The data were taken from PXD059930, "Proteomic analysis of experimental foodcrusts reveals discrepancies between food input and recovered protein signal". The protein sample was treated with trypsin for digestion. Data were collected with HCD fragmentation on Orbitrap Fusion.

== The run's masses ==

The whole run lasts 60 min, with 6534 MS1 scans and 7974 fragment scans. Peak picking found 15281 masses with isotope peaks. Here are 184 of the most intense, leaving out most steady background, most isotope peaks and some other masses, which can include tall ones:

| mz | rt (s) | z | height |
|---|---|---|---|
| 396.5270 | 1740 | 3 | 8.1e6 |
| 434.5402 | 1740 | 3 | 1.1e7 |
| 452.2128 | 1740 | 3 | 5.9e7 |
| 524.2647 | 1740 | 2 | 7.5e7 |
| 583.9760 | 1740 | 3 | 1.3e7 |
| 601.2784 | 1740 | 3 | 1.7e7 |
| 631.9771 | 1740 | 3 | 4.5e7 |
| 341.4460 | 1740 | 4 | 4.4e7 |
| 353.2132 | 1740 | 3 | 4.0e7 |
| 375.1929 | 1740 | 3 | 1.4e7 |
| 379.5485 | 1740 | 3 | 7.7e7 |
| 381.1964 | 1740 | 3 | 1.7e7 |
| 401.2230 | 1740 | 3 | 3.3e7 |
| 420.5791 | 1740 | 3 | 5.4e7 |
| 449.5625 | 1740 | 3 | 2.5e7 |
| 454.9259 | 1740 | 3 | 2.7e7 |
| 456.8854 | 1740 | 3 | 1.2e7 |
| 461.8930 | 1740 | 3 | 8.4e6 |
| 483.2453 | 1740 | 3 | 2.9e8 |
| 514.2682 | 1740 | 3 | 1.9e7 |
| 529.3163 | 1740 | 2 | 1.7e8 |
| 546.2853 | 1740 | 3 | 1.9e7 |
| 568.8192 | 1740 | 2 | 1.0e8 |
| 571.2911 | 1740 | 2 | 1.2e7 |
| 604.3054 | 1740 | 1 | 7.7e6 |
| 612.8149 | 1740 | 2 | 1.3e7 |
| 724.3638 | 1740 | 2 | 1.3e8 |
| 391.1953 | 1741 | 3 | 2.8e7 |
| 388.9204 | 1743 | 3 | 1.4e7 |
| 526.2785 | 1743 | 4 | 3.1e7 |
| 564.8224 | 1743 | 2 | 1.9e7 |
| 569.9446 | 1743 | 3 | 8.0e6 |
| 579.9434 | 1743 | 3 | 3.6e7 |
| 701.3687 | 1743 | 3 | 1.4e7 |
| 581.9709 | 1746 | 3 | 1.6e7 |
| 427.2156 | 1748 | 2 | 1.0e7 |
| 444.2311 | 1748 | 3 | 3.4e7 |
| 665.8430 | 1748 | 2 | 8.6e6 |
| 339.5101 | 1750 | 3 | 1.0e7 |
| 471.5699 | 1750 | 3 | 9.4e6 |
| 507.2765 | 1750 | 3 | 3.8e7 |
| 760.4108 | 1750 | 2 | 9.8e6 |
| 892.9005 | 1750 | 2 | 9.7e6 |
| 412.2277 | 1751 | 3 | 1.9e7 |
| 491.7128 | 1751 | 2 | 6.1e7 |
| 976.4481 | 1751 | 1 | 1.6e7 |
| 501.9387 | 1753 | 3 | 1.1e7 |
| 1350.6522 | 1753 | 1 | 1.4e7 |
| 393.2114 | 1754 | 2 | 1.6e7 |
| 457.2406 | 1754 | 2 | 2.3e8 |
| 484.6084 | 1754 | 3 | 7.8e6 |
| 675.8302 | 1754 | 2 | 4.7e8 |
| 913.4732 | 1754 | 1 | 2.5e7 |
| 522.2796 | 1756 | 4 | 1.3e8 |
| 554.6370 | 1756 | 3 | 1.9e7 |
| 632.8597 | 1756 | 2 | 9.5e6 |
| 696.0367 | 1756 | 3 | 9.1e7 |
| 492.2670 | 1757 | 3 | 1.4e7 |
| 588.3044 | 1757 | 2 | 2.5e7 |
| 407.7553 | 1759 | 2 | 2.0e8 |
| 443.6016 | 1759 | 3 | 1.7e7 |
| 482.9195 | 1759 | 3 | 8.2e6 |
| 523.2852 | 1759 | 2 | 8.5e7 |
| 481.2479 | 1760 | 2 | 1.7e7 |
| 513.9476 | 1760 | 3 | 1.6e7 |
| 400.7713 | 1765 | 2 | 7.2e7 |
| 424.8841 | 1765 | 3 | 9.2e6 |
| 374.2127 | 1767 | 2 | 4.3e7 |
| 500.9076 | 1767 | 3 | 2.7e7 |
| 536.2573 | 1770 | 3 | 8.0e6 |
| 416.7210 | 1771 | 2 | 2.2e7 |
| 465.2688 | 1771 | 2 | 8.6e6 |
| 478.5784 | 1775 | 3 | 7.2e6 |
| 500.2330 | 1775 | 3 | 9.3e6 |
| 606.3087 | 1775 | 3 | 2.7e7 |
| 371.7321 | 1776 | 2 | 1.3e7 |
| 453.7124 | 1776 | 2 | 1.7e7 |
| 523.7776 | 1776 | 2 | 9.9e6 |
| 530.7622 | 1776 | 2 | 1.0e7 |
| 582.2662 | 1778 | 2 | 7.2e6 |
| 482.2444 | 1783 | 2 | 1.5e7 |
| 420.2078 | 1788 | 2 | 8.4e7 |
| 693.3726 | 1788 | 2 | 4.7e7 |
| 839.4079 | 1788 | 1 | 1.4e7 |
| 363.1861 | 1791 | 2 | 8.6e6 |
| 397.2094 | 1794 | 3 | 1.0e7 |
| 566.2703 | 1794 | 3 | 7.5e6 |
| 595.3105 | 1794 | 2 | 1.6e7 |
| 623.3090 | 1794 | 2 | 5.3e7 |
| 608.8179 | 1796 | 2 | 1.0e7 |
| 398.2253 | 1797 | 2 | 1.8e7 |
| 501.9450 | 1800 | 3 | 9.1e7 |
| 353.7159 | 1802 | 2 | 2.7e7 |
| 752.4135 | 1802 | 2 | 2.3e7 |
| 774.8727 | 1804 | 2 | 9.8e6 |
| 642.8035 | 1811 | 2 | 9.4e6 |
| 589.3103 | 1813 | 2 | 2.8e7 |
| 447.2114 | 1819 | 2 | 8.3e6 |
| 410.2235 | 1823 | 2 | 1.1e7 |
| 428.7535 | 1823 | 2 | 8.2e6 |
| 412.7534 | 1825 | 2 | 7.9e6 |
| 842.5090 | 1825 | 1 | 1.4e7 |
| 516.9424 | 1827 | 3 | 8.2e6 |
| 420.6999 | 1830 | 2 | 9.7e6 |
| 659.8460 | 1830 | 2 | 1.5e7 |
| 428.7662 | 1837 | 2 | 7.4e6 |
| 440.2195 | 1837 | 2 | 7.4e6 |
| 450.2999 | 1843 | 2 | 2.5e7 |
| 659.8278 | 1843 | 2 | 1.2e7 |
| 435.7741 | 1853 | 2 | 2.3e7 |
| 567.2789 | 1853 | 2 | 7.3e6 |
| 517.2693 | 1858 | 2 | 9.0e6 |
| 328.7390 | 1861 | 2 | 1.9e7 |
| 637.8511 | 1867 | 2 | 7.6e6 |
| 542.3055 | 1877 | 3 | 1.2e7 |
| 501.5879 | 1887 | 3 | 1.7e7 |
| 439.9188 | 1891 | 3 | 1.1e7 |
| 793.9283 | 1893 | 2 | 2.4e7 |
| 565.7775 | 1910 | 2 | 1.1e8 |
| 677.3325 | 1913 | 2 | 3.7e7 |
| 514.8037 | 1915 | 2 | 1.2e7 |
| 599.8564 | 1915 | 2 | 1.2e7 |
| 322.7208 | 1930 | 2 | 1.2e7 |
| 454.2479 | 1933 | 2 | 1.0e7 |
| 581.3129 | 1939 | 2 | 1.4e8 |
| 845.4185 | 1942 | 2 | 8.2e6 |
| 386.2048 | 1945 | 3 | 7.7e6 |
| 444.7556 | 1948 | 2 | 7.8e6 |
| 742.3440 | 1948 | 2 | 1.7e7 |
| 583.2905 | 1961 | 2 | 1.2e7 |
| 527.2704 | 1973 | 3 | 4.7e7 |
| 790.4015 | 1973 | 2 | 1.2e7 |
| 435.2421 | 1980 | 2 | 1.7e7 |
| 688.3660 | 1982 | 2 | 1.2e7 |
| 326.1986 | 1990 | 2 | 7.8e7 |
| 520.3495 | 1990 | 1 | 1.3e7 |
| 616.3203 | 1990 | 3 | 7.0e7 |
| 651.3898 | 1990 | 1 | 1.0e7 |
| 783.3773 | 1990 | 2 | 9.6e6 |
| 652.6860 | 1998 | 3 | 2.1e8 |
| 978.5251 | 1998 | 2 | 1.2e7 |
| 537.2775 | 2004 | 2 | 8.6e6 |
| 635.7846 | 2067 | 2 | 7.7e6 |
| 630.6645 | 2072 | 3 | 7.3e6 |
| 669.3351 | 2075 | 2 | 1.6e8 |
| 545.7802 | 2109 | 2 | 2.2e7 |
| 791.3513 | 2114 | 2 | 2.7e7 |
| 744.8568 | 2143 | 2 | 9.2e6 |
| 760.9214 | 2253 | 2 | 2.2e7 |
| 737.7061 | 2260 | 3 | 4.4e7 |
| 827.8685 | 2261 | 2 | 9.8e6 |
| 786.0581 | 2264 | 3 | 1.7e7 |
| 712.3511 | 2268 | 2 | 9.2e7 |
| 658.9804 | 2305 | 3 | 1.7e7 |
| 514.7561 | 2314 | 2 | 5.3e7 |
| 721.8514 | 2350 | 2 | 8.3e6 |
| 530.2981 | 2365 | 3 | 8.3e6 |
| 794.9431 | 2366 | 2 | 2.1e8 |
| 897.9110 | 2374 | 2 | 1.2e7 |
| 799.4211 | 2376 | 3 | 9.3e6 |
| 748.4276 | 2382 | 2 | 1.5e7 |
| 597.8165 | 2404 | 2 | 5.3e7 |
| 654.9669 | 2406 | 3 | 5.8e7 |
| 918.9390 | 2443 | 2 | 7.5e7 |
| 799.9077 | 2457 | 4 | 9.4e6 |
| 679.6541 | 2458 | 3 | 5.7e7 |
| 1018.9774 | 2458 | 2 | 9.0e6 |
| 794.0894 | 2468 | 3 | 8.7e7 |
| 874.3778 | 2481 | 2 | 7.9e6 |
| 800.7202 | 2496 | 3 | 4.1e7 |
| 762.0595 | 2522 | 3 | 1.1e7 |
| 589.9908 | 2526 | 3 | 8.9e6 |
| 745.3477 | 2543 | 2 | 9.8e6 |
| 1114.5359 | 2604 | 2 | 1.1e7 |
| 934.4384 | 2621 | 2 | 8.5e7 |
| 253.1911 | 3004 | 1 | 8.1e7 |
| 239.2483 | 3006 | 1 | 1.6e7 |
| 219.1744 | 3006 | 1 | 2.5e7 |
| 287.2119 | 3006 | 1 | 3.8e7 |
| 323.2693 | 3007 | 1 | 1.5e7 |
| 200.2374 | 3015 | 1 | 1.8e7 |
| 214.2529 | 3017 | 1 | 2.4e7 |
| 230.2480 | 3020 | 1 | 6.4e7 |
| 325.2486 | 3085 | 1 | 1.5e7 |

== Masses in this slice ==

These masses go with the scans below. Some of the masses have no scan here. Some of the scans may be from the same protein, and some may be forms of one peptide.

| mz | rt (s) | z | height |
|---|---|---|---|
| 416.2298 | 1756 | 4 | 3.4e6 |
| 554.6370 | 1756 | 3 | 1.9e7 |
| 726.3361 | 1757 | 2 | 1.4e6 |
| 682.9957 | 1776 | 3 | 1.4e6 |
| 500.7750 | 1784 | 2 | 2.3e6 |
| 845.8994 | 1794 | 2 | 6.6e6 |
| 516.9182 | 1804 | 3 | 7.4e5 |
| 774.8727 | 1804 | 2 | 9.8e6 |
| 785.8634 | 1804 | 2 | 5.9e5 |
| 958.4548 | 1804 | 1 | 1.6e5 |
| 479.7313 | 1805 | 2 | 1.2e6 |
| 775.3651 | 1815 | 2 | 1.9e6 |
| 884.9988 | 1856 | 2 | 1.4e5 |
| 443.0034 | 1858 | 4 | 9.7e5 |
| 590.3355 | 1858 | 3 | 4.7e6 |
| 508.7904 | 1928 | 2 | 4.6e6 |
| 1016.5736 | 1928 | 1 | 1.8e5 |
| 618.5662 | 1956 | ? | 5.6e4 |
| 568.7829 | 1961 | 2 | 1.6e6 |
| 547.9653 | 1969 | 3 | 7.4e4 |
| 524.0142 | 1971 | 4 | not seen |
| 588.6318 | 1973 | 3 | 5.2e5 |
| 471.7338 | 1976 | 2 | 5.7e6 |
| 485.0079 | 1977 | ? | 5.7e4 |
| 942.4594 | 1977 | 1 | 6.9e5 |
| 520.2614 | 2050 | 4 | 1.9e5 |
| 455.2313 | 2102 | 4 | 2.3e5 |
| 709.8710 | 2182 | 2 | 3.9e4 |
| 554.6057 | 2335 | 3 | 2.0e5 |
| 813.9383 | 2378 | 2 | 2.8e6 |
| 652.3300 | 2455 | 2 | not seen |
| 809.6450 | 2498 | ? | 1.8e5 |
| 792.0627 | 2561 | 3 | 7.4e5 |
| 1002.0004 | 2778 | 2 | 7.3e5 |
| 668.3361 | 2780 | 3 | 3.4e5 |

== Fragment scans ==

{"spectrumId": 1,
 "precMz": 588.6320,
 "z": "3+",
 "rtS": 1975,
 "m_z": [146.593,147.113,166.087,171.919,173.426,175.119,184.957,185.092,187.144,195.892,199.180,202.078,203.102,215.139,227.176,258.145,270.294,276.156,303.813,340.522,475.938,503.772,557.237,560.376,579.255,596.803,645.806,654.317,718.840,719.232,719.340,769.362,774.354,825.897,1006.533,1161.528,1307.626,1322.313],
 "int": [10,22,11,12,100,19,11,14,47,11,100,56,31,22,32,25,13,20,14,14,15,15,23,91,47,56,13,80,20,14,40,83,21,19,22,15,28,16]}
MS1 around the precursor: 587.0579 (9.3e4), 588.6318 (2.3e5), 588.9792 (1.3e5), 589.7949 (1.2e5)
Annotation: 147.113 y1, 276.156 y2, 203.102 y3(2+), 1006.533 y8, 503.772 y8(2+), 596.803 y10(2+), 1307.626 y11, 654.317 y11(2+), 718.840 y12(2+), 769.362 y13(2+), 825.897 y14(2+), 227.176 b2, 258.145 y2-18, 645.806 y11-17(2+), 199.180 a2, 187.144 internal LT-28, 215.139 internal LT
Candidate sequences:
1. LLTEN(deam)GEFGRQLEEK (99%)
From: Myosin heavy chain, fast skeletal muscle (LOC106591213, A0ABM3CJA1, Salmo salar)

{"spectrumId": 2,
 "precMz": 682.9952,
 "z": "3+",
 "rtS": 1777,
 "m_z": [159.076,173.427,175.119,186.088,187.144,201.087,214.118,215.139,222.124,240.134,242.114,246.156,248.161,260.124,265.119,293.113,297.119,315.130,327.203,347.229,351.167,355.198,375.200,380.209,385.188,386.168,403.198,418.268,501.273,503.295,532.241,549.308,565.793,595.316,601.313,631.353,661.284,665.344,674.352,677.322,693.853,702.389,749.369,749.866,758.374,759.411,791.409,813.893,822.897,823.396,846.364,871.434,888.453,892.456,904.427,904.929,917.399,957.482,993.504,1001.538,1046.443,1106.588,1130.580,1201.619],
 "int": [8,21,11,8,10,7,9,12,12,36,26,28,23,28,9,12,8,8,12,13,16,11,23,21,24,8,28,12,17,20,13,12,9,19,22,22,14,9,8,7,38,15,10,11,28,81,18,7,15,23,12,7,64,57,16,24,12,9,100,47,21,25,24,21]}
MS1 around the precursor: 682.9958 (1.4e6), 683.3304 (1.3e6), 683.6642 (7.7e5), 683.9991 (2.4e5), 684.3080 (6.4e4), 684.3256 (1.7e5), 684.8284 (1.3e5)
Annotation: 175.119 y1, 246.156 y2, 375.200 y3, 503.295 y4, 631.353 y5, 702.389 y6, 759.411 y7, 380.209 y7(2+), 888.453 y8, 1001.538 y9, 501.273 y9(2+), 1130.580 y10, 565.793 y10(2+), 1201.619 y11, 601.313 y11(2+), 665.344 y12(2+), 693.853 y13(2+), 758.374 y14(2+), 822.897 y15(2+), 904.427 y16(2+), 240.134 b2, 403.198 b3, 532.241 b4, 661.284 b5, 846.364 b7, 917.399 b8, 1046.443 b9, 871.434 y8-17, 749.369 y14-18(2+), 749.866 y14-17(2+), 813.893 y15-18(2+), 222.124 b2-18, 385.188 b3-18, 386.168 b3-17, 677.322 p-17(3+), 186.088 internal GQ, 201.087 internal AE, 265.119 internal YE-28, 293.113 internal YE, 297.119 internal EGQ-18, 315.130 internal EGQ, 823.396 y15(2+) isotope, 904.929 y16(2+) isotope
Candidate sequences:
1. (pyro)-QKYEEGQAELEGAQKEAR (99%)
From: Myosin heavy chain, fast skeletal muscle (LOC106591213, A0ABM3CJA1, Salmo salar)

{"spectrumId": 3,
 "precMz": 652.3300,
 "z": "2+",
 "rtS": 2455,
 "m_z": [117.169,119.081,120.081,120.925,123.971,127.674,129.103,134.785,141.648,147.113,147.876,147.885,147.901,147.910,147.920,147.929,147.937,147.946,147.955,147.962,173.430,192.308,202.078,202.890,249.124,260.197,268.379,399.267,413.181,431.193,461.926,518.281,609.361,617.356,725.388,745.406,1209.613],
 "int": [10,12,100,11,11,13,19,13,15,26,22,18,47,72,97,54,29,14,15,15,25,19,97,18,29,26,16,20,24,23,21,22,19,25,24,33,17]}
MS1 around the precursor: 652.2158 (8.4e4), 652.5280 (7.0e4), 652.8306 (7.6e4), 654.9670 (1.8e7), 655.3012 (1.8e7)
Annotation: 147.113 y1, 260.197 y2, 518.281 y4, 617.356 y5, 745.406 y6, 431.193 b4, 129.103 y1-18, 413.181 b4-18, 120.081 imm. F
Candidate sequences:
1. (pyro)-QAFTQQVEELK (99%)
From: Myosin heavy chain, fast skeletal muscle (LOC106591213, A0ABM3CJA1, Salmo salar)

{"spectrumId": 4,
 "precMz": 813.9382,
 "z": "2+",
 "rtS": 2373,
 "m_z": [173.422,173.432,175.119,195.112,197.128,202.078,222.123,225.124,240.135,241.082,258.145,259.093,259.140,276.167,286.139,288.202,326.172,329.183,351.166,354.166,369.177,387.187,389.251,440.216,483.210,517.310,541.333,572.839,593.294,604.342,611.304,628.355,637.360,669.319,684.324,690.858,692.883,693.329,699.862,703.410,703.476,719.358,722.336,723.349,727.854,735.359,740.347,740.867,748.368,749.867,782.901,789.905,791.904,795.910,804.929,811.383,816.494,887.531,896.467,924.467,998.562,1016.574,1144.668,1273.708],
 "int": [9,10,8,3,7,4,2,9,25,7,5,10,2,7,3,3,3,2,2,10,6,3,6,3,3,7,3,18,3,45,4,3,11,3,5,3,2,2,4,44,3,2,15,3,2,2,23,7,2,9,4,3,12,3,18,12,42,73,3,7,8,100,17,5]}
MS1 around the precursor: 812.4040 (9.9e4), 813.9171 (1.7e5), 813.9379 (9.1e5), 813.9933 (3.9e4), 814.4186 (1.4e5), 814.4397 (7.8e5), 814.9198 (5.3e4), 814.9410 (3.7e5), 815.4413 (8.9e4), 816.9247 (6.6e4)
Annotation: 175.119 y1, 276.167 y2, 389.251 y3, 517.310 y4, 604.342 y5, 703.410 y6, 816.494 y7, 887.531 y8, 1016.574 y9, 1144.668 y10, 572.839 y10(2+), 1273.708 y11, 637.360 y11(2+), 225.124 b2, 354.166 b3, 483.210 b4, 611.304 b5, 740.347 b6, 811.383 b7, 924.467 b8, 259.140 y2-17, 998.562 y9-18, 628.355 y11-18(2+), 593.294 b5-18, 722.336 b6-18, 197.128 a2, 326.172 a3, 896.467 a8, 804.929 p-18(2+), 240.135 internal EK-18, 241.082 internal EE-18, 258.145 internal EK, 259.093 internal EE, 329.183 internal KEA, 369.177 internal EEK-18, 387.187 internal EEK
Candidate sequences:
1. (pyro)-QLEEKEALVSQLTR (99%)
From: Myosin heavy chain, fast skeletal muscle (LOC106591213, A0ABM3CJA1, Salmo salar)

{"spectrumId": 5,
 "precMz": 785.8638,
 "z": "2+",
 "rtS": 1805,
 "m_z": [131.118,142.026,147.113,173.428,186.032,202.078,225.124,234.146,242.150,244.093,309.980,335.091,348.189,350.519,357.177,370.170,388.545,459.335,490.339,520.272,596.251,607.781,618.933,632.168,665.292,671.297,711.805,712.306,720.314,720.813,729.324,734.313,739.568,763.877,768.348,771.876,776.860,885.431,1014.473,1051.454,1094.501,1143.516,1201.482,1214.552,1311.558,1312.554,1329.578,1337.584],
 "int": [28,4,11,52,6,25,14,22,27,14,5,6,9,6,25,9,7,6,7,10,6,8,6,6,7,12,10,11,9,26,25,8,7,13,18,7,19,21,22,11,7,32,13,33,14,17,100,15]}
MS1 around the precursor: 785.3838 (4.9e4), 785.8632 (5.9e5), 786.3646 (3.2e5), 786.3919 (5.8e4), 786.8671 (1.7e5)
Annotation: 147.113 y1, 234.146 y2, 348.189 y3, 520.272 y5, 671.297 y6, 885.431 y8, 1014.473 y9, 1143.516 y10, 1214.552 y11, 607.781 y11(2+), 1329.578 y12, 665.292 y12(2+), 729.324 y13(2+), 242.150 b2, 357.177 b3, 1051.454 b9, 1337.584 b12, 1311.558 y12-18, 1312.554 y12-17, 720.314 y13-18(2+), 720.813 y13-17(2+), 225.124 b2-17, 776.860 p-18(2+), 244.093 internal QD
Candidate sequences:
1. LQDAEETIEATNSK plus a sodium ion in place of a proton (+21.982 Da), site not determined (90%)
From: Myosin heavy chain, fast skeletal muscle (LOC106591213, A0ABM3CJA1, Salmo salar)

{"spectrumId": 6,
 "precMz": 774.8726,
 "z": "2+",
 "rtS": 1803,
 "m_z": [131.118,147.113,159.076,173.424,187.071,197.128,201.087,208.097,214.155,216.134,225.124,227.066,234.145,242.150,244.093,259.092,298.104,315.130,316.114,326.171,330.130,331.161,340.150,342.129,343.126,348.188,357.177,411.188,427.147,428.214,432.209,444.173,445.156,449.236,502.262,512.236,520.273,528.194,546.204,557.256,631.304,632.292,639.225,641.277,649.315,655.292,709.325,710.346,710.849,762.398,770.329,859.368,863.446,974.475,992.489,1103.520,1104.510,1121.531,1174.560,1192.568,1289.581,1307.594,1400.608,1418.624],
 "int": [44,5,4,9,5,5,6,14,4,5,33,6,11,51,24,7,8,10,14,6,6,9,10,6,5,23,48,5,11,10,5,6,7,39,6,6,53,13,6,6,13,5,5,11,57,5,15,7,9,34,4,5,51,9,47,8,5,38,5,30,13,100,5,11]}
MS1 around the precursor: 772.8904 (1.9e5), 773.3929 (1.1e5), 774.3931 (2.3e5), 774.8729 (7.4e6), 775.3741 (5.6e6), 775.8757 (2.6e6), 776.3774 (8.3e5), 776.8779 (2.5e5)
Compared with scan 5, this peptide measures about 21.98 Da lighter. The peaks in common include that scan's b2, b3, y1, y2, y3 and y5. Shifted by that mass: that scan's y6 to 649.315, y8 to 863.446, y9 to 992.489, y10 to 1121.531, y11 to 1192.568.
Annotation: 147.113 y1, 234.145 y2, 348.188 y3, 449.236 y4, 520.273 y5, 649.315 y6, 762.398 y7, 863.446 y8, 992.489 y9, 1121.531 y10, 1192.568 y11, 1307.594 y12, 242.150 b2, 357.177 b3, 428.214 b4, 557.256 b5, 216.134 y2-18, 331.161 y3-17, 432.209 y4-17, 502.262 y5-18, 631.304 y6-18, 632.292 y6-17, 974.475 y9-18, 1103.520 y10-18, 1104.510 y10-17, 1174.560 y11-18, 1289.581 y12-18, 1418.624 y13-17, 709.325 y13-18(2+), 225.124 b2-17, 340.150 b3-17, 411.188 b4-17, 214.155 a2, 159.076 internal DA-28, 187.071 internal DA, 201.087 internal AE, 244.093 internal QD, 259.092 internal EE, 298.104 internal DAE-18, 315.130 internal QDA, 316.114 internal DAE, 330.130 internal AEE, 444.173 internal QDAE, 445.156 internal DAEE
Candidate sequences:
1. LQDAEETIEATNSK (99%)
From: Myosin heavy chain, fast skeletal muscle (LOC106591213, A0ABM3CJA1, Salmo salar)

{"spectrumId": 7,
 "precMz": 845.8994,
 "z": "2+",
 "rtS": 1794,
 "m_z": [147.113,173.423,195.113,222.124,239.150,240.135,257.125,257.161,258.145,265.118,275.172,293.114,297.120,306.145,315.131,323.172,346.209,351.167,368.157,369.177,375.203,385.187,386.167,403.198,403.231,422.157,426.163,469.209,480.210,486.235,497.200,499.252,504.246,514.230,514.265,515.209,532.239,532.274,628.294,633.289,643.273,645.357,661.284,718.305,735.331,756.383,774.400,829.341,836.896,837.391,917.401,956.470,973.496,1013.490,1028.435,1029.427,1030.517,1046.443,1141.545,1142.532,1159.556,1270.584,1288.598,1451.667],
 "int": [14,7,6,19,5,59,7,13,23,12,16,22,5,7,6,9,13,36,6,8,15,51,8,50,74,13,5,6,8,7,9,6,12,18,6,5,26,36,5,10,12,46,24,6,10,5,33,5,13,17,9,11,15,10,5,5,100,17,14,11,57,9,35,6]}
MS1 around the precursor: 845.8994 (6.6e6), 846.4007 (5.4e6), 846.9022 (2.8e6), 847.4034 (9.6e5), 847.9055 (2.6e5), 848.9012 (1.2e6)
Compared with scan 2, this peptide measures about 356.18 Da lighter. Shared peaks include that scan's b2, b3, b4, b5, b8 and b9. Moved by the same mass: that scan's y4 to 147.113 (y1 here), y5 to 275.172 (y2 here), y6 to 346.209 (y3 here), y7 to 403.231 (y4 here), y8 to 532.274 (y5 here).
Annotation: 147.113 y1, 275.172 y2, 346.209 y3, 403.231 y4, 532.274 y5, 645.357 y6, 774.400 y7, 973.496 y9, 1030.517 y10, 1159.556 y11, 1288.598 y12, 1451.667 y13, 240.135 b2, 403.198 b3, 532.239 b4, 661.284 b5, 718.305 b6, 917.401 b8, 1046.443 b9, 257.161 y2-18, 258.145 y2-17, 514.265 y5-18, 756.383 y7-18, 956.470 y9-17, 1013.490 y10-17, 1141.545 y11-18, 1142.532 y11-17, 1270.584 y12-18, 222.124 b2-18, 385.187 b3-18, 386.167 b3-17, 514.230 b4-18, 515.209 b4-17, 643.273 b5-18, 829.341 b7-17, 1028.435 b9-18, 375.203 a3, 504.246 a4, 633.289 a5, 836.896 p-18(2+), 837.391 p-17(2+), 257.125 internal GQA, 265.118 internal YE-28, 293.114 internal YE, 297.120 internal EGQ-18, 315.131 internal EGQ, 422.157 internal YEE
Candidate sequences:
1. (pyro)-QKYEEGQAELEGAQK (99%)
From: Myosin heavy chain, fast skeletal muscle (LOC106591213, A0ABM3CJA1, Salmo salar)

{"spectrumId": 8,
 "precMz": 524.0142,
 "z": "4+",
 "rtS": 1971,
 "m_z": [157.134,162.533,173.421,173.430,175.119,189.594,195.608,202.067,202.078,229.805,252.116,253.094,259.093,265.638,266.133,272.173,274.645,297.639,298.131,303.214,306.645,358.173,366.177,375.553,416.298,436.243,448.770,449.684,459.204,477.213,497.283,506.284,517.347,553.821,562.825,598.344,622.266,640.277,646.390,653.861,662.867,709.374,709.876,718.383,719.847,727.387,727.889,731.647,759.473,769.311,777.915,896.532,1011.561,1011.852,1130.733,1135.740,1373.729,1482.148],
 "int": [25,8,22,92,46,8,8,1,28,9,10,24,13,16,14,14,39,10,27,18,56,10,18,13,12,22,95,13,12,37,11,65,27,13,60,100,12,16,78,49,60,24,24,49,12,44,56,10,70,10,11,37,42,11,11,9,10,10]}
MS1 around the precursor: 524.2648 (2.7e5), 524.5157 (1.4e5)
Annotation: 175.119 y1, 303.214 y2, 416.298 y3, 517.347 y4, 646.390 y5, 759.473 y6, 896.532 y7, 448.770 y7(2+), 1011.561 y8, 506.284 y8(2+), 562.825 y9(2+), 375.553 y9(3+), 598.344 y10(2+), 662.867 y11(2+), 727.387 y12(2+), 477.213 b4, 640.277 b5, 449.684 b7(2+), 497.283 y8-18(2+), 553.821 y9-18(2+), 653.861 y11-18(2+), 718.383 y12-18(2+), 459.204 b4-18, 622.266 b5-18, 253.094 internal DH, 259.093 internal EE, 366.177 internal LDH, 727.889 y12(2+) isotope
Candidate sequences:
1. M(ox)KNSYEEALDHLETLKR (99%)
From: Myosin heavy chain, fast skeletal muscle (LOC106591213, A0ABM3CJA1, Salmo salar)

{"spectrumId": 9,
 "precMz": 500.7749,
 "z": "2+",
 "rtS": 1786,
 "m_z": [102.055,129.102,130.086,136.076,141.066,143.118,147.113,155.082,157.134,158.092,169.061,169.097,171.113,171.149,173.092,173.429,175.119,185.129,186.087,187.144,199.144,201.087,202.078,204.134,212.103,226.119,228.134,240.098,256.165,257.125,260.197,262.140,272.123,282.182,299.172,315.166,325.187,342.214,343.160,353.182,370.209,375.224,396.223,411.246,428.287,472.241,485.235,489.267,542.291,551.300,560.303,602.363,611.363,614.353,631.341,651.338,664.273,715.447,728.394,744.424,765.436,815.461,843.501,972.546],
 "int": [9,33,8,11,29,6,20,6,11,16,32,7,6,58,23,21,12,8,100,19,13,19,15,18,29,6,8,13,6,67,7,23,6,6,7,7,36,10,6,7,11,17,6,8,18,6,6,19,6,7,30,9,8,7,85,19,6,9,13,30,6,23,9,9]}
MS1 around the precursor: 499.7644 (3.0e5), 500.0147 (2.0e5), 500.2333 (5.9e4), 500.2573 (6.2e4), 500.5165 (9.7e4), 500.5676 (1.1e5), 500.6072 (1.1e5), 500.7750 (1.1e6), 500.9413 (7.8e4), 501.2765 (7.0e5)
Annotation: 147.113 y1, 262.140 y2, 375.224 y3, 489.267 y4, 560.303 y5, 631.341 y6, 744.424 y7, 815.461 y8, 186.087 b2, 257.125 b3, 370.209 b4, 129.102 y1-18, 130.086 y1-17, 472.241 y4-17, 542.291 y5-18, 169.061 b2-17, 240.098 b3-17, 353.182 b4-17, 158.092 a2, 342.214 a4, 157.134 internal AL-28, 185.129 internal AL, 228.134 internal NL, 256.165 internal ALA, 299.172 internal NAL, 343.160 internal NLD
Candidate sequences:
1. ANALAANLDK (99%)
From: Myosin heavy chain, fast skeletal muscle (LOC106591213, A0ABM3CJA1, Salmo salar)

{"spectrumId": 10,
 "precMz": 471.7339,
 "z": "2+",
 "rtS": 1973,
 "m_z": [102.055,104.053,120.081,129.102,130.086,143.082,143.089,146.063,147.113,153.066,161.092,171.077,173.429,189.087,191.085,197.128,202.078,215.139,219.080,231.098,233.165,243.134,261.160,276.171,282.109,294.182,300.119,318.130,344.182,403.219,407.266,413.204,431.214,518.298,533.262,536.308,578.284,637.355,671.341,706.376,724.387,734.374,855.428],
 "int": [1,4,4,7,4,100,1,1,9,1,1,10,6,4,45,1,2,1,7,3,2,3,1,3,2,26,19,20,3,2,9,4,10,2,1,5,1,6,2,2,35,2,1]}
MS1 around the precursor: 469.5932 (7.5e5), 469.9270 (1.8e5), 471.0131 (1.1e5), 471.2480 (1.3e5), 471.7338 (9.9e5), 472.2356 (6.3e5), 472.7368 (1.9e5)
Annotation: 147.113 y1, 294.182 y2, 407.266 y3, 536.308 y4, 637.355 y5, 724.387 y6, 855.428 y7, 219.080 b2, 129.102 y1-18, 130.086 y1-17, 276.171 y2-18, 518.298 y4-18, 706.376 y6-18, 191.085 a2, 161.092 internal ST-28, 171.077 internal ST-18, 189.087 internal ST, 215.139 internal EL-28, 231.098 internal TE, 233.165 internal LF-28, 243.134 internal EL, 261.160 internal LF, 300.119 internal STE-18, 318.130 internal STE, 344.182 internal TEL, 431.214 internal STEL, 102.055 imm. E, 104.053 imm. M, 120.081 imm. F
Candidate sequences:
1. SMSTELFK (99%)
From: Myosin heavy chain, fast skeletal muscle (LOC106591213, A0ABM3CJA1, Salmo salar)

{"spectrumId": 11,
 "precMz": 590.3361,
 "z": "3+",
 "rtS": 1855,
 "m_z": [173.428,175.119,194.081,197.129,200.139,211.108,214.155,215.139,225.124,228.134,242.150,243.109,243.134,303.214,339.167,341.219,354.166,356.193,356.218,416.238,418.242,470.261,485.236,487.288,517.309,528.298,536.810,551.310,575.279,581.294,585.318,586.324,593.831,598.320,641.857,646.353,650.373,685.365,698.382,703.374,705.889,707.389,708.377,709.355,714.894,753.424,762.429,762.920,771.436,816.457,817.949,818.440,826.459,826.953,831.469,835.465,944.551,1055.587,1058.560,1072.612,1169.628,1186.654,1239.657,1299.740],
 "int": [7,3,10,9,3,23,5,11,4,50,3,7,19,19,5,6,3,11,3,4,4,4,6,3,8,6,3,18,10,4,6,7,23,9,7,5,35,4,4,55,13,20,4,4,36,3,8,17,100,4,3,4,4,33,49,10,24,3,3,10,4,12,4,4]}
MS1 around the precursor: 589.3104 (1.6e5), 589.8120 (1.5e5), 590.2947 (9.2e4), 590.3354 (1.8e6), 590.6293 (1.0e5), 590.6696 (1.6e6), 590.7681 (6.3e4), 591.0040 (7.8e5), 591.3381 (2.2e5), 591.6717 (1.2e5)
Annotation: 303.214 y2, 418.242 y3, 517.309 y4, 646.353 y5, 703.374 y6, 831.469 y7, 416.238 y7(2+), 944.551 y8, 1072.612 y9, 536.810 y9(2+), 1186.654 y10, 593.831 y10(2+), 1299.740 y11, 650.373 y11(2+), 714.894 y12(2+), 771.436 y13(2+), 835.465 y14(2+), 228.134 b2, 341.219 b3, 470.261 b4, 685.365 y6-18, 1055.587 y9-17, 528.298 y9-17(2+), 1169.628 y10-17, 585.318 y10-17(2+), 641.857 y11-17(2+), 705.889 y12-18(2+), 762.429 y13-18(2+), 762.920 y13-17(2+), 826.459 y14-18(2+), 826.953 y14-17(2+), 211.108 b2-17, 200.139 a2, 214.155 internal QL-28, 215.139 internal LE-28, 225.124 internal LE-18, 242.150 internal QL, 243.109 internal NQ, 243.134 internal LE, 356.193 internal LNQ, 356.218 internal LEL, 485.236 internal ELNQ
Candidate sequences:
1. VQLELNQIKGEVDRK (99%)
From: Myosin heavy chain, fast skeletal muscle (LOC106591213, A0ABM3CJA1, Salmo salar)

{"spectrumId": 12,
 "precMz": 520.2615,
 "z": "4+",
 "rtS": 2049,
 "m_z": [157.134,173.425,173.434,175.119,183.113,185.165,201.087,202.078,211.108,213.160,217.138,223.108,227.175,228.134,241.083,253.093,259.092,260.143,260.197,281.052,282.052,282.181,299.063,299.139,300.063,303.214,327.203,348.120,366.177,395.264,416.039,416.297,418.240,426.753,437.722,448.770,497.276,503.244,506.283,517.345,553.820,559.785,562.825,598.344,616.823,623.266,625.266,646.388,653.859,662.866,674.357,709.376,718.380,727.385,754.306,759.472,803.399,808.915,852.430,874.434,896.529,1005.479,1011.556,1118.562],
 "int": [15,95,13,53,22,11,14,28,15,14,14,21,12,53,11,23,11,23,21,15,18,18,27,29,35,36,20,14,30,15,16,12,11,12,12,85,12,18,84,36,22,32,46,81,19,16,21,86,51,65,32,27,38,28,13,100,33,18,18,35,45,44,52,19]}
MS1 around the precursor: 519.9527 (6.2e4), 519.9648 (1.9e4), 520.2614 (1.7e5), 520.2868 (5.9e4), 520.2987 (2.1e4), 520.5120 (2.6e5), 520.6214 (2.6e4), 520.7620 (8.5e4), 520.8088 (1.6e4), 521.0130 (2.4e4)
Compared with scan 8, this peptide measures about 15.01 Da lighter. The peaks in common include that scan's y7, y7(2+), y8, y8(2+), y9(2+), y10(2+), y11(2+) and y12(2+). Moved by the same mass: that scan's b5 to 625.266.
Annotation: 175.119 y1, 303.214 y2, 416.297 y3, 517.345 y4, 646.388 y5, 759.472 y6, 896.529 y7, 448.770 y7(2+), 1011.556 y8, 506.283 y8(2+), 562.825 y9(2+), 598.344 y10(2+), 662.866 y11(2+), 727.385 y12(2+), 808.915 y13(2+), 852.430 y14(2+), 260.143 b2, 625.266 b5, 754.306 b6, 497.276 y8-18(2+), 553.820 y9-18(2+), 653.859 y11-18(2+), 718.380 y12-18(2+), 201.087 internal EA, 241.083 internal EE-18, 253.093 internal DH, 259.092 internal EE, 366.177 internal LDH
Candidate sequences:
1. MKN(deam)SYEEALDHLETLKR (98%)
From: Myosin heavy chain, fast skeletal muscle (LOC106591213, A0ABM3CJA1, Salmo salar)

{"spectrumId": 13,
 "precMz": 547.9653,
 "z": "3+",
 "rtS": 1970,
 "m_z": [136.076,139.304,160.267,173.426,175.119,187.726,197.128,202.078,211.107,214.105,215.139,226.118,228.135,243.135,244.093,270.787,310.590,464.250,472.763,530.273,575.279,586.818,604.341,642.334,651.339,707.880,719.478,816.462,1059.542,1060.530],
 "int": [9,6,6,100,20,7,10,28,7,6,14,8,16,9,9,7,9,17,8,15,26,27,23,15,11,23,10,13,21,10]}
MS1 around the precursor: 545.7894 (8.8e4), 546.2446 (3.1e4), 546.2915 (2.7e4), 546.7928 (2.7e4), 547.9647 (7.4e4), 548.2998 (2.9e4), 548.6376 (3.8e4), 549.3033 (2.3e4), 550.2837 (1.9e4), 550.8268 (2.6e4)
Against scan 11, this peptide measures about 127.11 Da lighter. Shared peaks include that scan's b2. Moved by the same mass, divided by the ion's charge: scan 11's y10 to 1059.542 (y9 here), y10(2+) to 530.273 (y9(2+) here), y11(2+) to 586.818 (y10(2+) here), y12(2+) to 651.339 (y11(2+) here), y13(2+) to 707.880 (y12(2+) here).
Annotation: 175.119 y1, 575.279 y5, 816.462 y7, 472.763 y8(2+), 1059.542 y9, 530.273 y9(2+), 586.818 y10(2+), 651.339 y11(2+), 707.880 y12(2+), 228.135 b2, 464.250 y8-17(2+), 642.334 y11-18(2+), 211.107 b2-17, 215.139 internal LE-28, 243.135 internal LE, 244.093 internal N(deam)Q
Candidate sequences:
1. VQLELN(deam)QIKGEVDR (95%)
2. VQLELNQ(deam)IKGEVDR (5%)
From: Myosin heavy chain, fast skeletal muscle (LOC106591213, A0ABM3CJA1, Salmo salar)

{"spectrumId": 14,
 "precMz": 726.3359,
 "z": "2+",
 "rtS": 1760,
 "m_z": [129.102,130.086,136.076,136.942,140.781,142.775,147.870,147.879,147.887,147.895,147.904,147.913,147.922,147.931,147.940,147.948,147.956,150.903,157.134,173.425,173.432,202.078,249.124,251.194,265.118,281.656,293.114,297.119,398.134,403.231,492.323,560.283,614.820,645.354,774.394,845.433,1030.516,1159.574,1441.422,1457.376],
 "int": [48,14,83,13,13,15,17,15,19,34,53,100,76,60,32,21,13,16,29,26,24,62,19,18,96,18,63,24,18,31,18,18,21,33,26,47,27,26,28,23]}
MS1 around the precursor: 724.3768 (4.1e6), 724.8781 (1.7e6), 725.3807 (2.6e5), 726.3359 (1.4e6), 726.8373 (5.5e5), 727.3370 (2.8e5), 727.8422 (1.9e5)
Compared with scan 7, the neutral mass is about 239.13 Da lighter. Recurring here: that scan's y4, y6, y7, y10 and y11. Moved by the same mass: that scan's b4 to 293.114 (b2 here).
Annotation: 403.231 y4, 645.354 y6, 774.394 y7, 845.433 y8, 1030.516 y10, 1159.574 y11, 293.114 b2, 129.102 y1-18, 130.086 y1-17, 265.118 a2, 136.076 imm. Y
Candidate sequences:
1. YEEGQAELEGAQK (99%)
From: Myosin heavy chain, fast skeletal muscle (LOC106591213, A0ABM3CJA1, Salmo salar)

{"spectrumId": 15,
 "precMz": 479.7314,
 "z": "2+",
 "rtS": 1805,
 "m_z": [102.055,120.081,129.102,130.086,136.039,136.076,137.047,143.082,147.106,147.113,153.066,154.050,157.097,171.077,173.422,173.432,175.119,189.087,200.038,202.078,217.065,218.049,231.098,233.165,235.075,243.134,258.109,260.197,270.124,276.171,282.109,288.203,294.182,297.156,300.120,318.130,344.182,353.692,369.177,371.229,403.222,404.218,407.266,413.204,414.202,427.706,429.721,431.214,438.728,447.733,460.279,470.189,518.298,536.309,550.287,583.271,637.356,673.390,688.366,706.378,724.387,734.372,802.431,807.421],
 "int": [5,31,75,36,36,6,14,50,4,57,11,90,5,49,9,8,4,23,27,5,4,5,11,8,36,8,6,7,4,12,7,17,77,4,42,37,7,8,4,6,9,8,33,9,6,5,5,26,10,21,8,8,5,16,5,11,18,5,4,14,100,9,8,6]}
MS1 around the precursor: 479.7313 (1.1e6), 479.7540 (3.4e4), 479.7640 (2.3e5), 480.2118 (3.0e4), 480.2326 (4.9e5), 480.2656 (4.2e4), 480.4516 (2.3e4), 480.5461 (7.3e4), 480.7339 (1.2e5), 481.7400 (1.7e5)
Against scan 10, the neutral mass is about 16.00 Da heavier. Shared peaks include scan 10's y1, y2, y3, y4, y5 and y6. Shifted by that mass: scan 10's b2 to 235.075.
Annotation: 147.113 y1, 294.182 y2, 407.266 y3, 536.309 y4, 637.356 y5, 724.387 y6, 235.075 b2, 129.102 y1-18, 130.086 y1-17, 276.171 y2-18, 518.298 y4-18, 706.378 y6-18, 353.692 y6-18(2+), 807.421 y7-64, 427.706 y7-17(2+), 171.077 b2-64, 217.065 b2-18, 258.109 b3-64, 447.733 p-64(2+), 300.120 internal STE-18, 318.130 internal STE, 344.182 internal TEL, 431.214 internal STEL, 102.055 imm. E, 120.081 imm. F
Candidate sequences:
1. SM(ox)STELFK (99%)
From: Myosin heavy chain, fast skeletal muscle (LOC106591213, A0ABM3CJA1, Salmo salar)

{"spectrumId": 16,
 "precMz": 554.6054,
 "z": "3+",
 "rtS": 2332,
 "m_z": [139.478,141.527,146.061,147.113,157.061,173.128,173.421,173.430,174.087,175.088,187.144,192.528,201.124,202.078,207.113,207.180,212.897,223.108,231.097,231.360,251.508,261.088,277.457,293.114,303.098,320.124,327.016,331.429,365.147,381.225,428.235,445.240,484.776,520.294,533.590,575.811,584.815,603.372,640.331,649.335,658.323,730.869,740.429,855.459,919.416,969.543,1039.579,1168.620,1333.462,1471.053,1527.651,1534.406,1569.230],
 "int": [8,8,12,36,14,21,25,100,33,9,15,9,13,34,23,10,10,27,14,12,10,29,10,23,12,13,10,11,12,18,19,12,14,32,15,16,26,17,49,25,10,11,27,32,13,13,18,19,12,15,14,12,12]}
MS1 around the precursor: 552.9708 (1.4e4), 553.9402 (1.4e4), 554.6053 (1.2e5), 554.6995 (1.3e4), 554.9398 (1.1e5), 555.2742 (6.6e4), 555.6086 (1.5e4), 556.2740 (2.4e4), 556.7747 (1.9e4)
Annotation: 147.113 y1, 603.372 y5, 740.429 y6, 855.459 y7, 428.235 y7(2+), 484.776 y8(2+), 1039.579 y9, 520.294 y9(2+), 1168.620 y10, 584.815 y10(2+), 649.335 y11(2+), 730.869 y12(2+), 365.147 b3, 575.811 y10-18(2+), 640.331 y11-18(2+), 174.087 a2
Candidate sequences:
1. NSYEEALDHLETLK (60%)
2. NSYEEAIDHLETLK (40%)
From: Myosin heavy chain, fast skeletal muscle (LOC106591213, A0ABM3CJA1, Salmo salar)

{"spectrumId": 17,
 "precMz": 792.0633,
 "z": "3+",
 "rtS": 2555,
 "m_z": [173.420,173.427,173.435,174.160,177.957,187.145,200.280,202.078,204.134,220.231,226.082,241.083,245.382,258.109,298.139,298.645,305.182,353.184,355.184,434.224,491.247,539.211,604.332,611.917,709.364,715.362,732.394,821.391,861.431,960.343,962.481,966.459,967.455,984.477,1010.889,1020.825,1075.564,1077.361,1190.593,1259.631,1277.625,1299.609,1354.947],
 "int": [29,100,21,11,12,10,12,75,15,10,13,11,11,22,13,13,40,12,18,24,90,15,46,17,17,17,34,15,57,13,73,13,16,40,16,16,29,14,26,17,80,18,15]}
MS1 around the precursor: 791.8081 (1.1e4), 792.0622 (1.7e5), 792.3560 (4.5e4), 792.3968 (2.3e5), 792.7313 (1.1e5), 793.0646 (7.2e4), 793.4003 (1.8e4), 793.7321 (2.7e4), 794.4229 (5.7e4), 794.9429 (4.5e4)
Annotation: 204.134 y2, 305.182 y3, 434.224 y4, 491.247 y5, 604.332 y6, 732.394 y7, 861.431 y8, 962.481 y9, 1075.564 y10, 1190.593 y11, 1277.625 y12, 984.477 b8, 1299.609 b11, 715.362 y7-17, 226.082 b2-18, 709.364 b6-18, 355.184 b6-18(2+), 966.459 b8-18, 967.455 b8-17, 258.109 internal QE
Candidate sequences:
1. ENKNLQQEISDLTEQIGETGK (99%)
From: Myosin heavy chain, fast skeletal muscle (LOC106591213, A0ABM3CJA1, Salmo salar)

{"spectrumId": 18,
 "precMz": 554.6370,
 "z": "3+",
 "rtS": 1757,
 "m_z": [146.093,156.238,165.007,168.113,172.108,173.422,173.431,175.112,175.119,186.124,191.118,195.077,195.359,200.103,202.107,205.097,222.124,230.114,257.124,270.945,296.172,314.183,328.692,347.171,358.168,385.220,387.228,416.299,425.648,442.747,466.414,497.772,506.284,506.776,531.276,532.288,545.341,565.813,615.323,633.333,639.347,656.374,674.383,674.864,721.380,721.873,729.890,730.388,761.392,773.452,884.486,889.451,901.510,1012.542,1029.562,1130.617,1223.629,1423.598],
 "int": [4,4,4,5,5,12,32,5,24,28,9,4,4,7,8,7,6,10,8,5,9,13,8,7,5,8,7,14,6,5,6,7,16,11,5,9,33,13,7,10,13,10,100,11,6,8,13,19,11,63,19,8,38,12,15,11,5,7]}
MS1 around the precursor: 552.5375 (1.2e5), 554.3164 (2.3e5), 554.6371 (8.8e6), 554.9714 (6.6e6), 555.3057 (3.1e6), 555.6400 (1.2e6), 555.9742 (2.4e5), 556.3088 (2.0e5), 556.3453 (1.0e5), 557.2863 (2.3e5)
Annotation: 175.119 y1, 416.299 y3, 545.341 y4, 674.383 y5, 773.452 y6, 387.228 y6(2+), 901.510 y7, 1029.562 y8, 1130.617 y9, 565.813 y9(2+), 639.347 y10(2+), 674.864 y11(2+), 186.124 b2, 314.183 b3, 385.220 b4, 532.288 b5, 633.333 b6, 761.392 b7, 889.451 b8, 656.374 y5-18, 328.692 y5-18(2+), 884.486 y7-17, 442.747 y7-17(2+), 1012.542 y8-17, 506.284 y8-18(2+), 506.776 y8-17(2+), 729.890 y12-18(2+), 730.388 y12-17(2+), 168.113 b2-18, 296.172 b3-18, 615.323 b6-18, 172.108 internal QA-28, 200.103 internal QA, 230.114 internal TQ, 257.124 internal QQ, 347.171 internal QAF
Candidate sequences:
1. GKQAFTQQVEELKR (99%)
From: Myosin heavy chain, fast skeletal muscle (LOC106591213, A0ABM3CJA1, Salmo salar)

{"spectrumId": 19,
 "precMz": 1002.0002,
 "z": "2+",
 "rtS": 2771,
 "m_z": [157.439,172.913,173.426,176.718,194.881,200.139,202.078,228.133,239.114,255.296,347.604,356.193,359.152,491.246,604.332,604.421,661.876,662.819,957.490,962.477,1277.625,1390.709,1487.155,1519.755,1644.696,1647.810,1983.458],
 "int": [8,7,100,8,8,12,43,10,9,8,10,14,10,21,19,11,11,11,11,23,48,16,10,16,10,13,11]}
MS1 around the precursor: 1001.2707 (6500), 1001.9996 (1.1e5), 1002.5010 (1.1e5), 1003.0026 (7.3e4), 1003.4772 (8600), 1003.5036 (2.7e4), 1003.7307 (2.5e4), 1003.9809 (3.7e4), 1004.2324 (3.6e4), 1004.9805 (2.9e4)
Compared with scan 17, the neutral mass is about 371.18 Da lighter. Shared peaks include that scan's y5, y6, y9 and y12.
Annotation: 491.246 y5, 604.332 y6, 962.477 y9, 1277.625 y12, 1390.709 y13, 1519.755 y14, 1647.810 y15, 228.133 b2, 356.193 b3, 200.139 a2
Candidate sequences:
1. NLQQEISDLTEQIGETGK (90%)
From: Myosin heavy chain, fast skeletal muscle (LOC106591213, A0ABM3CJA1, Salmo salar)

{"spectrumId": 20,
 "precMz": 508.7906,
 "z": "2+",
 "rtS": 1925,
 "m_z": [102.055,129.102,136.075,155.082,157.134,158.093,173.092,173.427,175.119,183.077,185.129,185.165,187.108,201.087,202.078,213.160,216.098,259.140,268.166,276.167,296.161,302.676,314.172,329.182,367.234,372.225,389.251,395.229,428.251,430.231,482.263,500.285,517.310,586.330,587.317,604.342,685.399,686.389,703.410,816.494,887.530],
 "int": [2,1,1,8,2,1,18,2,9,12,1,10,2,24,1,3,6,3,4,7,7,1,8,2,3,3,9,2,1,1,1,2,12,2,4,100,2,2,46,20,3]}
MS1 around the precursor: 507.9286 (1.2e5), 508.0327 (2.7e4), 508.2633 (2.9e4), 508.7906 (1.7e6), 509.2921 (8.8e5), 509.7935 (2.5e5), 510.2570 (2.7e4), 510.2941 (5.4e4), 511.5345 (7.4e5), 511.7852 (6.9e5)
Relative to scan 4, this peptide measures about 610.30 Da lighter. The peaks in common include that scan's y1, y2, y3, y4, y5, y6, y7 and y8. Shifted by that mass: that scan's b7 to 201.087 (b2 here), b8 to 314.172 (b3 here).
Annotation: 175.119 y1, 276.167 y2, 389.251 y3, 517.310 y4, 604.342 y5, 302.676 y5(2+), 703.410 y6, 816.494 y7, 887.530 y8, 201.087 b2, 314.172 b3, 158.093 y1-17, 259.140 y2-17, 372.225 y3-17, 586.330 y5-18, 587.317 y5-17, 685.399 y6-18, 686.389 y6-17, 183.077 b2-18, 296.161 b3-18, 395.229 b4-18, 482.263 b5-18, 102.055 a1, 173.092 a2, 157.134 internal AL-28, 185.129 internal AL, 185.165 internal LV-28, 187.108 internal VS, 213.160 internal LV, 216.098 internal SQ, 329.182 internal SQL, 428.251 internal LVSQ, 430.231 internal SQLT
Candidate sequences:
1. EALVSQLTR (99%)
From: Myosin heavy chain, fast skeletal muscle (LOC106591213, A0ABM3CJA1, Salmo salar)

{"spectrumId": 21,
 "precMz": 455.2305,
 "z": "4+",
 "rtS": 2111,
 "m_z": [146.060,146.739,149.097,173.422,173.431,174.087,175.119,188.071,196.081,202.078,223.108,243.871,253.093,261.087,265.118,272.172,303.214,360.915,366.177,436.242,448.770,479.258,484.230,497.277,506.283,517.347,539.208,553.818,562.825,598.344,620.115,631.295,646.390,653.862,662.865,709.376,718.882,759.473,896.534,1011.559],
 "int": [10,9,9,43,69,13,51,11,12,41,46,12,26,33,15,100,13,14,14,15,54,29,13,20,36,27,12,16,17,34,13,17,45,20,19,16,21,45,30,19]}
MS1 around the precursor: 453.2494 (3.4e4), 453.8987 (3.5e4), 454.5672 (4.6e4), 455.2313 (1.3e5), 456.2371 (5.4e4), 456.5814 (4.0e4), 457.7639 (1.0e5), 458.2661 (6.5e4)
Against scan 12, the neutral mass is about 260.12 Da lighter. Shared peaks include that scan's y6, y7, y7(2+), y8, y8(2+), y9(2+), y10(2+) and y11(2+).
Annotation: 175.119 y1, 303.214 y2, 517.347 y4, 646.390 y5, 759.473 y6, 896.534 y7, 448.770 y7(2+), 1011.559 y8, 506.283 y8(2+), 562.825 y9(2+), 598.344 y10(2+), 662.865 y11(2+), 497.277 y8-18(2+), 553.818 y9-18(2+), 653.862 y11-18(2+), 174.087 a2, 253.093 internal DH, 366.177 internal LDH, 479.258 internal LDHL
Candidate sequences:
1. NSYEEALDHLETLKR (60%)
2. NSYEEAIDHLETLKR (40%)
From: Myosin heavy chain, fast skeletal muscle (LOC106591213, A0ABM3CJA1, Salmo salar)

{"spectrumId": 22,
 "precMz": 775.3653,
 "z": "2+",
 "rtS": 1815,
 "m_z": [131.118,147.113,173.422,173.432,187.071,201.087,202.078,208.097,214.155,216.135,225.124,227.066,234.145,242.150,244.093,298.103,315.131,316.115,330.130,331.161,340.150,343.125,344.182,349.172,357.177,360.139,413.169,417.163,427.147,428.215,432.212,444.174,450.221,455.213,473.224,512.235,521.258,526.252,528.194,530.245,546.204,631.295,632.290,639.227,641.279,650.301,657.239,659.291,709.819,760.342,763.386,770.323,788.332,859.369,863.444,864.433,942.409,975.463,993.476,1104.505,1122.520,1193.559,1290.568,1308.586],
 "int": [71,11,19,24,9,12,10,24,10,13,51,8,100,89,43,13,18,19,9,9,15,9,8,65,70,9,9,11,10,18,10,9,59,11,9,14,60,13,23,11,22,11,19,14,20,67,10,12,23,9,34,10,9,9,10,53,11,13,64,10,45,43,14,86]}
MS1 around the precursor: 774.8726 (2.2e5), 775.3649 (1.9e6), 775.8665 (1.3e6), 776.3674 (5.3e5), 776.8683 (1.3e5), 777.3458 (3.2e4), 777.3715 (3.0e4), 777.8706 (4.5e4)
Against scan 6, the neutral mass is about 0.99 Da heavier. Shared peaks include that scan's b2, b3, b4, y1 and y2. Moved by the same mass: scan 6's y3 to 349.172, y4 to 450.221, y5 to 521.258, y6 to 650.301, y7 to 763.386.
Annotation: 147.113 y1, 234.145 y2, 349.172 y3, 450.221 y4, 521.258 y5, 650.301 y6, 763.386 y7, 864.433 y8, 993.476 y9, 1122.520 y10, 1193.559 y11, 1308.586 y12, 242.150 b2, 357.177 b3, 428.215 b4, 216.135 y2-18, 331.161 y3-18, 432.212 y4-18, 632.290 y6-18, 975.463 y9-18, 1104.505 y10-18, 1290.568 y12-18, 709.819 y13-18(2+), 225.124 b2-17, 340.150 b3-17, 770.323 b7-17, 214.155 a2, 187.071 internal DA, 201.087 internal AE, 244.093 internal QD, 298.103 internal DAE-18, 315.131 internal QDA, 316.115 internal DAE, 330.130 internal AEE, 344.182 internal ETI, 360.139 internal EET, 417.163 internal EATN(deam), 444.174 internal QDAE, 473.224 internal EETI
Candidate sequences:
1. LQDAEETIEATN(deam)SK (99%)
From: Myosin heavy chain, fast skeletal muscle (LOC106591213, A0ABM3CJA1, Salmo salar)

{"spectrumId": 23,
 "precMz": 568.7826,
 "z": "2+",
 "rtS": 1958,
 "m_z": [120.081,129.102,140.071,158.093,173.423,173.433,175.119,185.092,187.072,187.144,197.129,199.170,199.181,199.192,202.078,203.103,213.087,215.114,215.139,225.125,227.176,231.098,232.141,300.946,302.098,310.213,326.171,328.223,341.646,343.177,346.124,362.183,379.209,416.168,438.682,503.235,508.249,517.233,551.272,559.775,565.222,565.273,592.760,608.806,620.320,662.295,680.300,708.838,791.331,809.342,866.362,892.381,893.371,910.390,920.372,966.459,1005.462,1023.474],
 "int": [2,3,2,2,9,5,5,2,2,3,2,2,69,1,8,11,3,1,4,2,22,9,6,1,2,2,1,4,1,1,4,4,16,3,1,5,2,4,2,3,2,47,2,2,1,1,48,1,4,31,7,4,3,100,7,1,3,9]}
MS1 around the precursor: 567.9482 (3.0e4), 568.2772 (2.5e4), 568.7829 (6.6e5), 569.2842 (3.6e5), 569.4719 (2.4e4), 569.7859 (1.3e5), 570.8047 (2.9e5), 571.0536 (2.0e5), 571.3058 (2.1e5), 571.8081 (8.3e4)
Against scan 1, this peptide measures about 627.32 Da lighter. Shared peaks include that scan's b2. Moved by the same mass: scan 1's y8 to 379.209 (y3 here), y11 to 680.300 (y6 here).
Annotation: 175.119 y1, 232.141 y2, 379.209 y3, 508.249 y4, 565.273 y5, 680.300 y6, 809.342 y7, 910.390 y8, 1023.474 y9, 227.176 b2, 328.223 b3, 158.093 y1-17, 215.114 y2-17, 362.183 y3-17, 662.295 y6-18, 791.331 y7-18, 892.381 y8-18, 893.371 y8-17, 1005.462 y9-18, 503.235 y9-18(2+), 310.213 b3-18, 199.181 a2, 559.775 p-18(2+), 187.072 internal GE, 187.144 internal LT-28, 197.129 internal LT-18, 203.103 internal TE-28, 213.087 internal TE-18, 215.139 internal LT, 231.098 internal TE, 302.098 internal EN(deam)G, 346.124 internal TEN(deam), 120.081 imm. F
Candidate sequences:
1. LLTEN(deam)GEFGR (99%)
From: Myosin heavy chain, fast skeletal muscle (LOC106591213, A0ABM3CJA1, Salmo salar)

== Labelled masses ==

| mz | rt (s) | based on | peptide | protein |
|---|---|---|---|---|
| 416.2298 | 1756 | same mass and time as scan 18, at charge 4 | GKQAFTQQVEELKR | Myosin heavy chain, fast skeletal muscle (A0ABM3CJA1) |
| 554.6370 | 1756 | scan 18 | GKQAFTQQVEELKR | Myosin heavy chain, fast skeletal muscle (A0ABM3CJA1) |
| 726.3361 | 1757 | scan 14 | YEEGQAELEGAQK | Myosin heavy chain, fast skeletal muscle (A0ABM3CJA1) |
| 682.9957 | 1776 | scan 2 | (pyro)-QKYEEGQAELEGAQKEAR | Myosin heavy chain, fast skeletal muscle (A0ABM3CJA1) |
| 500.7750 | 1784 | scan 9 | ANALAANLDK | Myosin heavy chain, fast skeletal muscle (A0ABM3CJA1) |
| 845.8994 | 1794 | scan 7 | (pyro)-QKYEEGQAELEGAQK | Myosin heavy chain, fast skeletal muscle (A0ABM3CJA1) |
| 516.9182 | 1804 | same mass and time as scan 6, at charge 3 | LQDAEETIEATNSK | Myosin heavy chain, fast skeletal muscle (A0ABM3CJA1) |
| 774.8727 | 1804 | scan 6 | LQDAEETIEATNSK | Myosin heavy chain, fast skeletal muscle (A0ABM3CJA1) |
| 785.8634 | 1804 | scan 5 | LQDAEETIEATNSK with a sodium ion in place of a proton (+21.982 Da); the site is not settled | Myosin heavy chain, fast skeletal muscle (A0ABM3CJA1) |
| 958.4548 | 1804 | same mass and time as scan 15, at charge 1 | SM(ox)STELFK | Myosin heavy chain, fast skeletal muscle (A0ABM3CJA1) |
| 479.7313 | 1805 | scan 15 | SM(ox)STELFK | Myosin heavy chain, fast skeletal muscle (A0ABM3CJA1) |
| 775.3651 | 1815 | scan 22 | LQDAEETIEATN(deam)SK | Myosin heavy chain, fast skeletal muscle (A0ABM3CJA1) |
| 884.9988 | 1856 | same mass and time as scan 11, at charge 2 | VQLELNQIKGEVDRK | Myosin heavy chain, fast skeletal muscle (A0ABM3CJA1) |
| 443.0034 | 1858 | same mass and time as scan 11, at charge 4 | VQLELNQIKGEVDRK | Myosin heavy chain, fast skeletal muscle (A0ABM3CJA1) |
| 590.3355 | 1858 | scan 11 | VQLELNQIKGEVDRK | Myosin heavy chain, fast skeletal muscle (A0ABM3CJA1) |
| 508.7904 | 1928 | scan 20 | EALVSQLTR | Myosin heavy chain, fast skeletal muscle (A0ABM3CJA1) |
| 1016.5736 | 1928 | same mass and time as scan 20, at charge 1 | EALVSQLTR | Myosin heavy chain, fast skeletal muscle (A0ABM3CJA1) |
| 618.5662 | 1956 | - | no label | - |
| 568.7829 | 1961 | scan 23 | LLTEN(deam)GEFGR | Myosin heavy chain, fast skeletal muscle (A0ABM3CJA1) |
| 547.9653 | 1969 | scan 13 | VQLELN(deam)QIKGEVDR (site uncertain) | Myosin heavy chain, fast skeletal muscle (A0ABM3CJA1) |
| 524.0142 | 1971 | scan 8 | M(ox)KNSYEEALDHLETLKR | Myosin heavy chain, fast skeletal muscle (A0ABM3CJA1) |
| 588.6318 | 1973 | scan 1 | LLTEN(deam)GEFGRQLEEK | Myosin heavy chain, fast skeletal muscle (A0ABM3CJA1) |
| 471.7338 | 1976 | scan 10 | SMSTELFK | Myosin heavy chain, fast skeletal muscle (A0ABM3CJA1) |
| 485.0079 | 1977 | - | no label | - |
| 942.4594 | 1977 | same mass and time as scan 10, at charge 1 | SMSTELFK | Myosin heavy chain, fast skeletal muscle (A0ABM3CJA1) |
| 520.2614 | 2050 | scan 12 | MKN(deam)SYEEALDHLETLKR | Myosin heavy chain, fast skeletal muscle (A0ABM3CJA1) |
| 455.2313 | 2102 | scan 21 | NSYEEALDHLETLKR (I or L uncertain) | Myosin heavy chain, fast skeletal muscle (A0ABM3CJA1) |
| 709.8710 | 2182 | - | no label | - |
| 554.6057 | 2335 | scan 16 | NSYEEALDHLETLK (I or L uncertain) | Myosin heavy chain, fast skeletal muscle (A0ABM3CJA1) |
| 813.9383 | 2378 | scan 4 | (pyro)-QLEEKEALVSQLTR | Myosin heavy chain, fast skeletal muscle (A0ABM3CJA1) |
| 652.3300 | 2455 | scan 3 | (pyro)-QAFTQQVEELK | Myosin heavy chain, fast skeletal muscle (A0ABM3CJA1) |
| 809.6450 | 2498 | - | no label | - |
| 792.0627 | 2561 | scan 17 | ENKNLQQEISDLTEQIGETGK | Myosin heavy chain, fast skeletal muscle (A0ABM3CJA1) |
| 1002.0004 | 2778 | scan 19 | NLQQEISDLTEQIGETGK | Myosin heavy chain, fast skeletal muscle (A0ABM3CJA1) |
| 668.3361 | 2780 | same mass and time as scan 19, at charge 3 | NLQQEISDLTEQIGETGK | Myosin heavy chain, fast skeletal muscle (A0ABM3CJA1) |

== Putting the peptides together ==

- Scans 1, 2, 3, 4, 5, 6, 7, 8, 9, 10, 11, 12, 13, 14, 15, 16, 17, 18, 19, 20, 21, 22 and 23: 19 peptides of Myosin heavy chain, fast skeletal muscle (LOC106591213, A0ABM3CJA1, Salmo salar). These scans cover residues 1282-1319, 1399-1412, 1437-1446, 1460-1523 and 1563-1577 of its 1937 residues.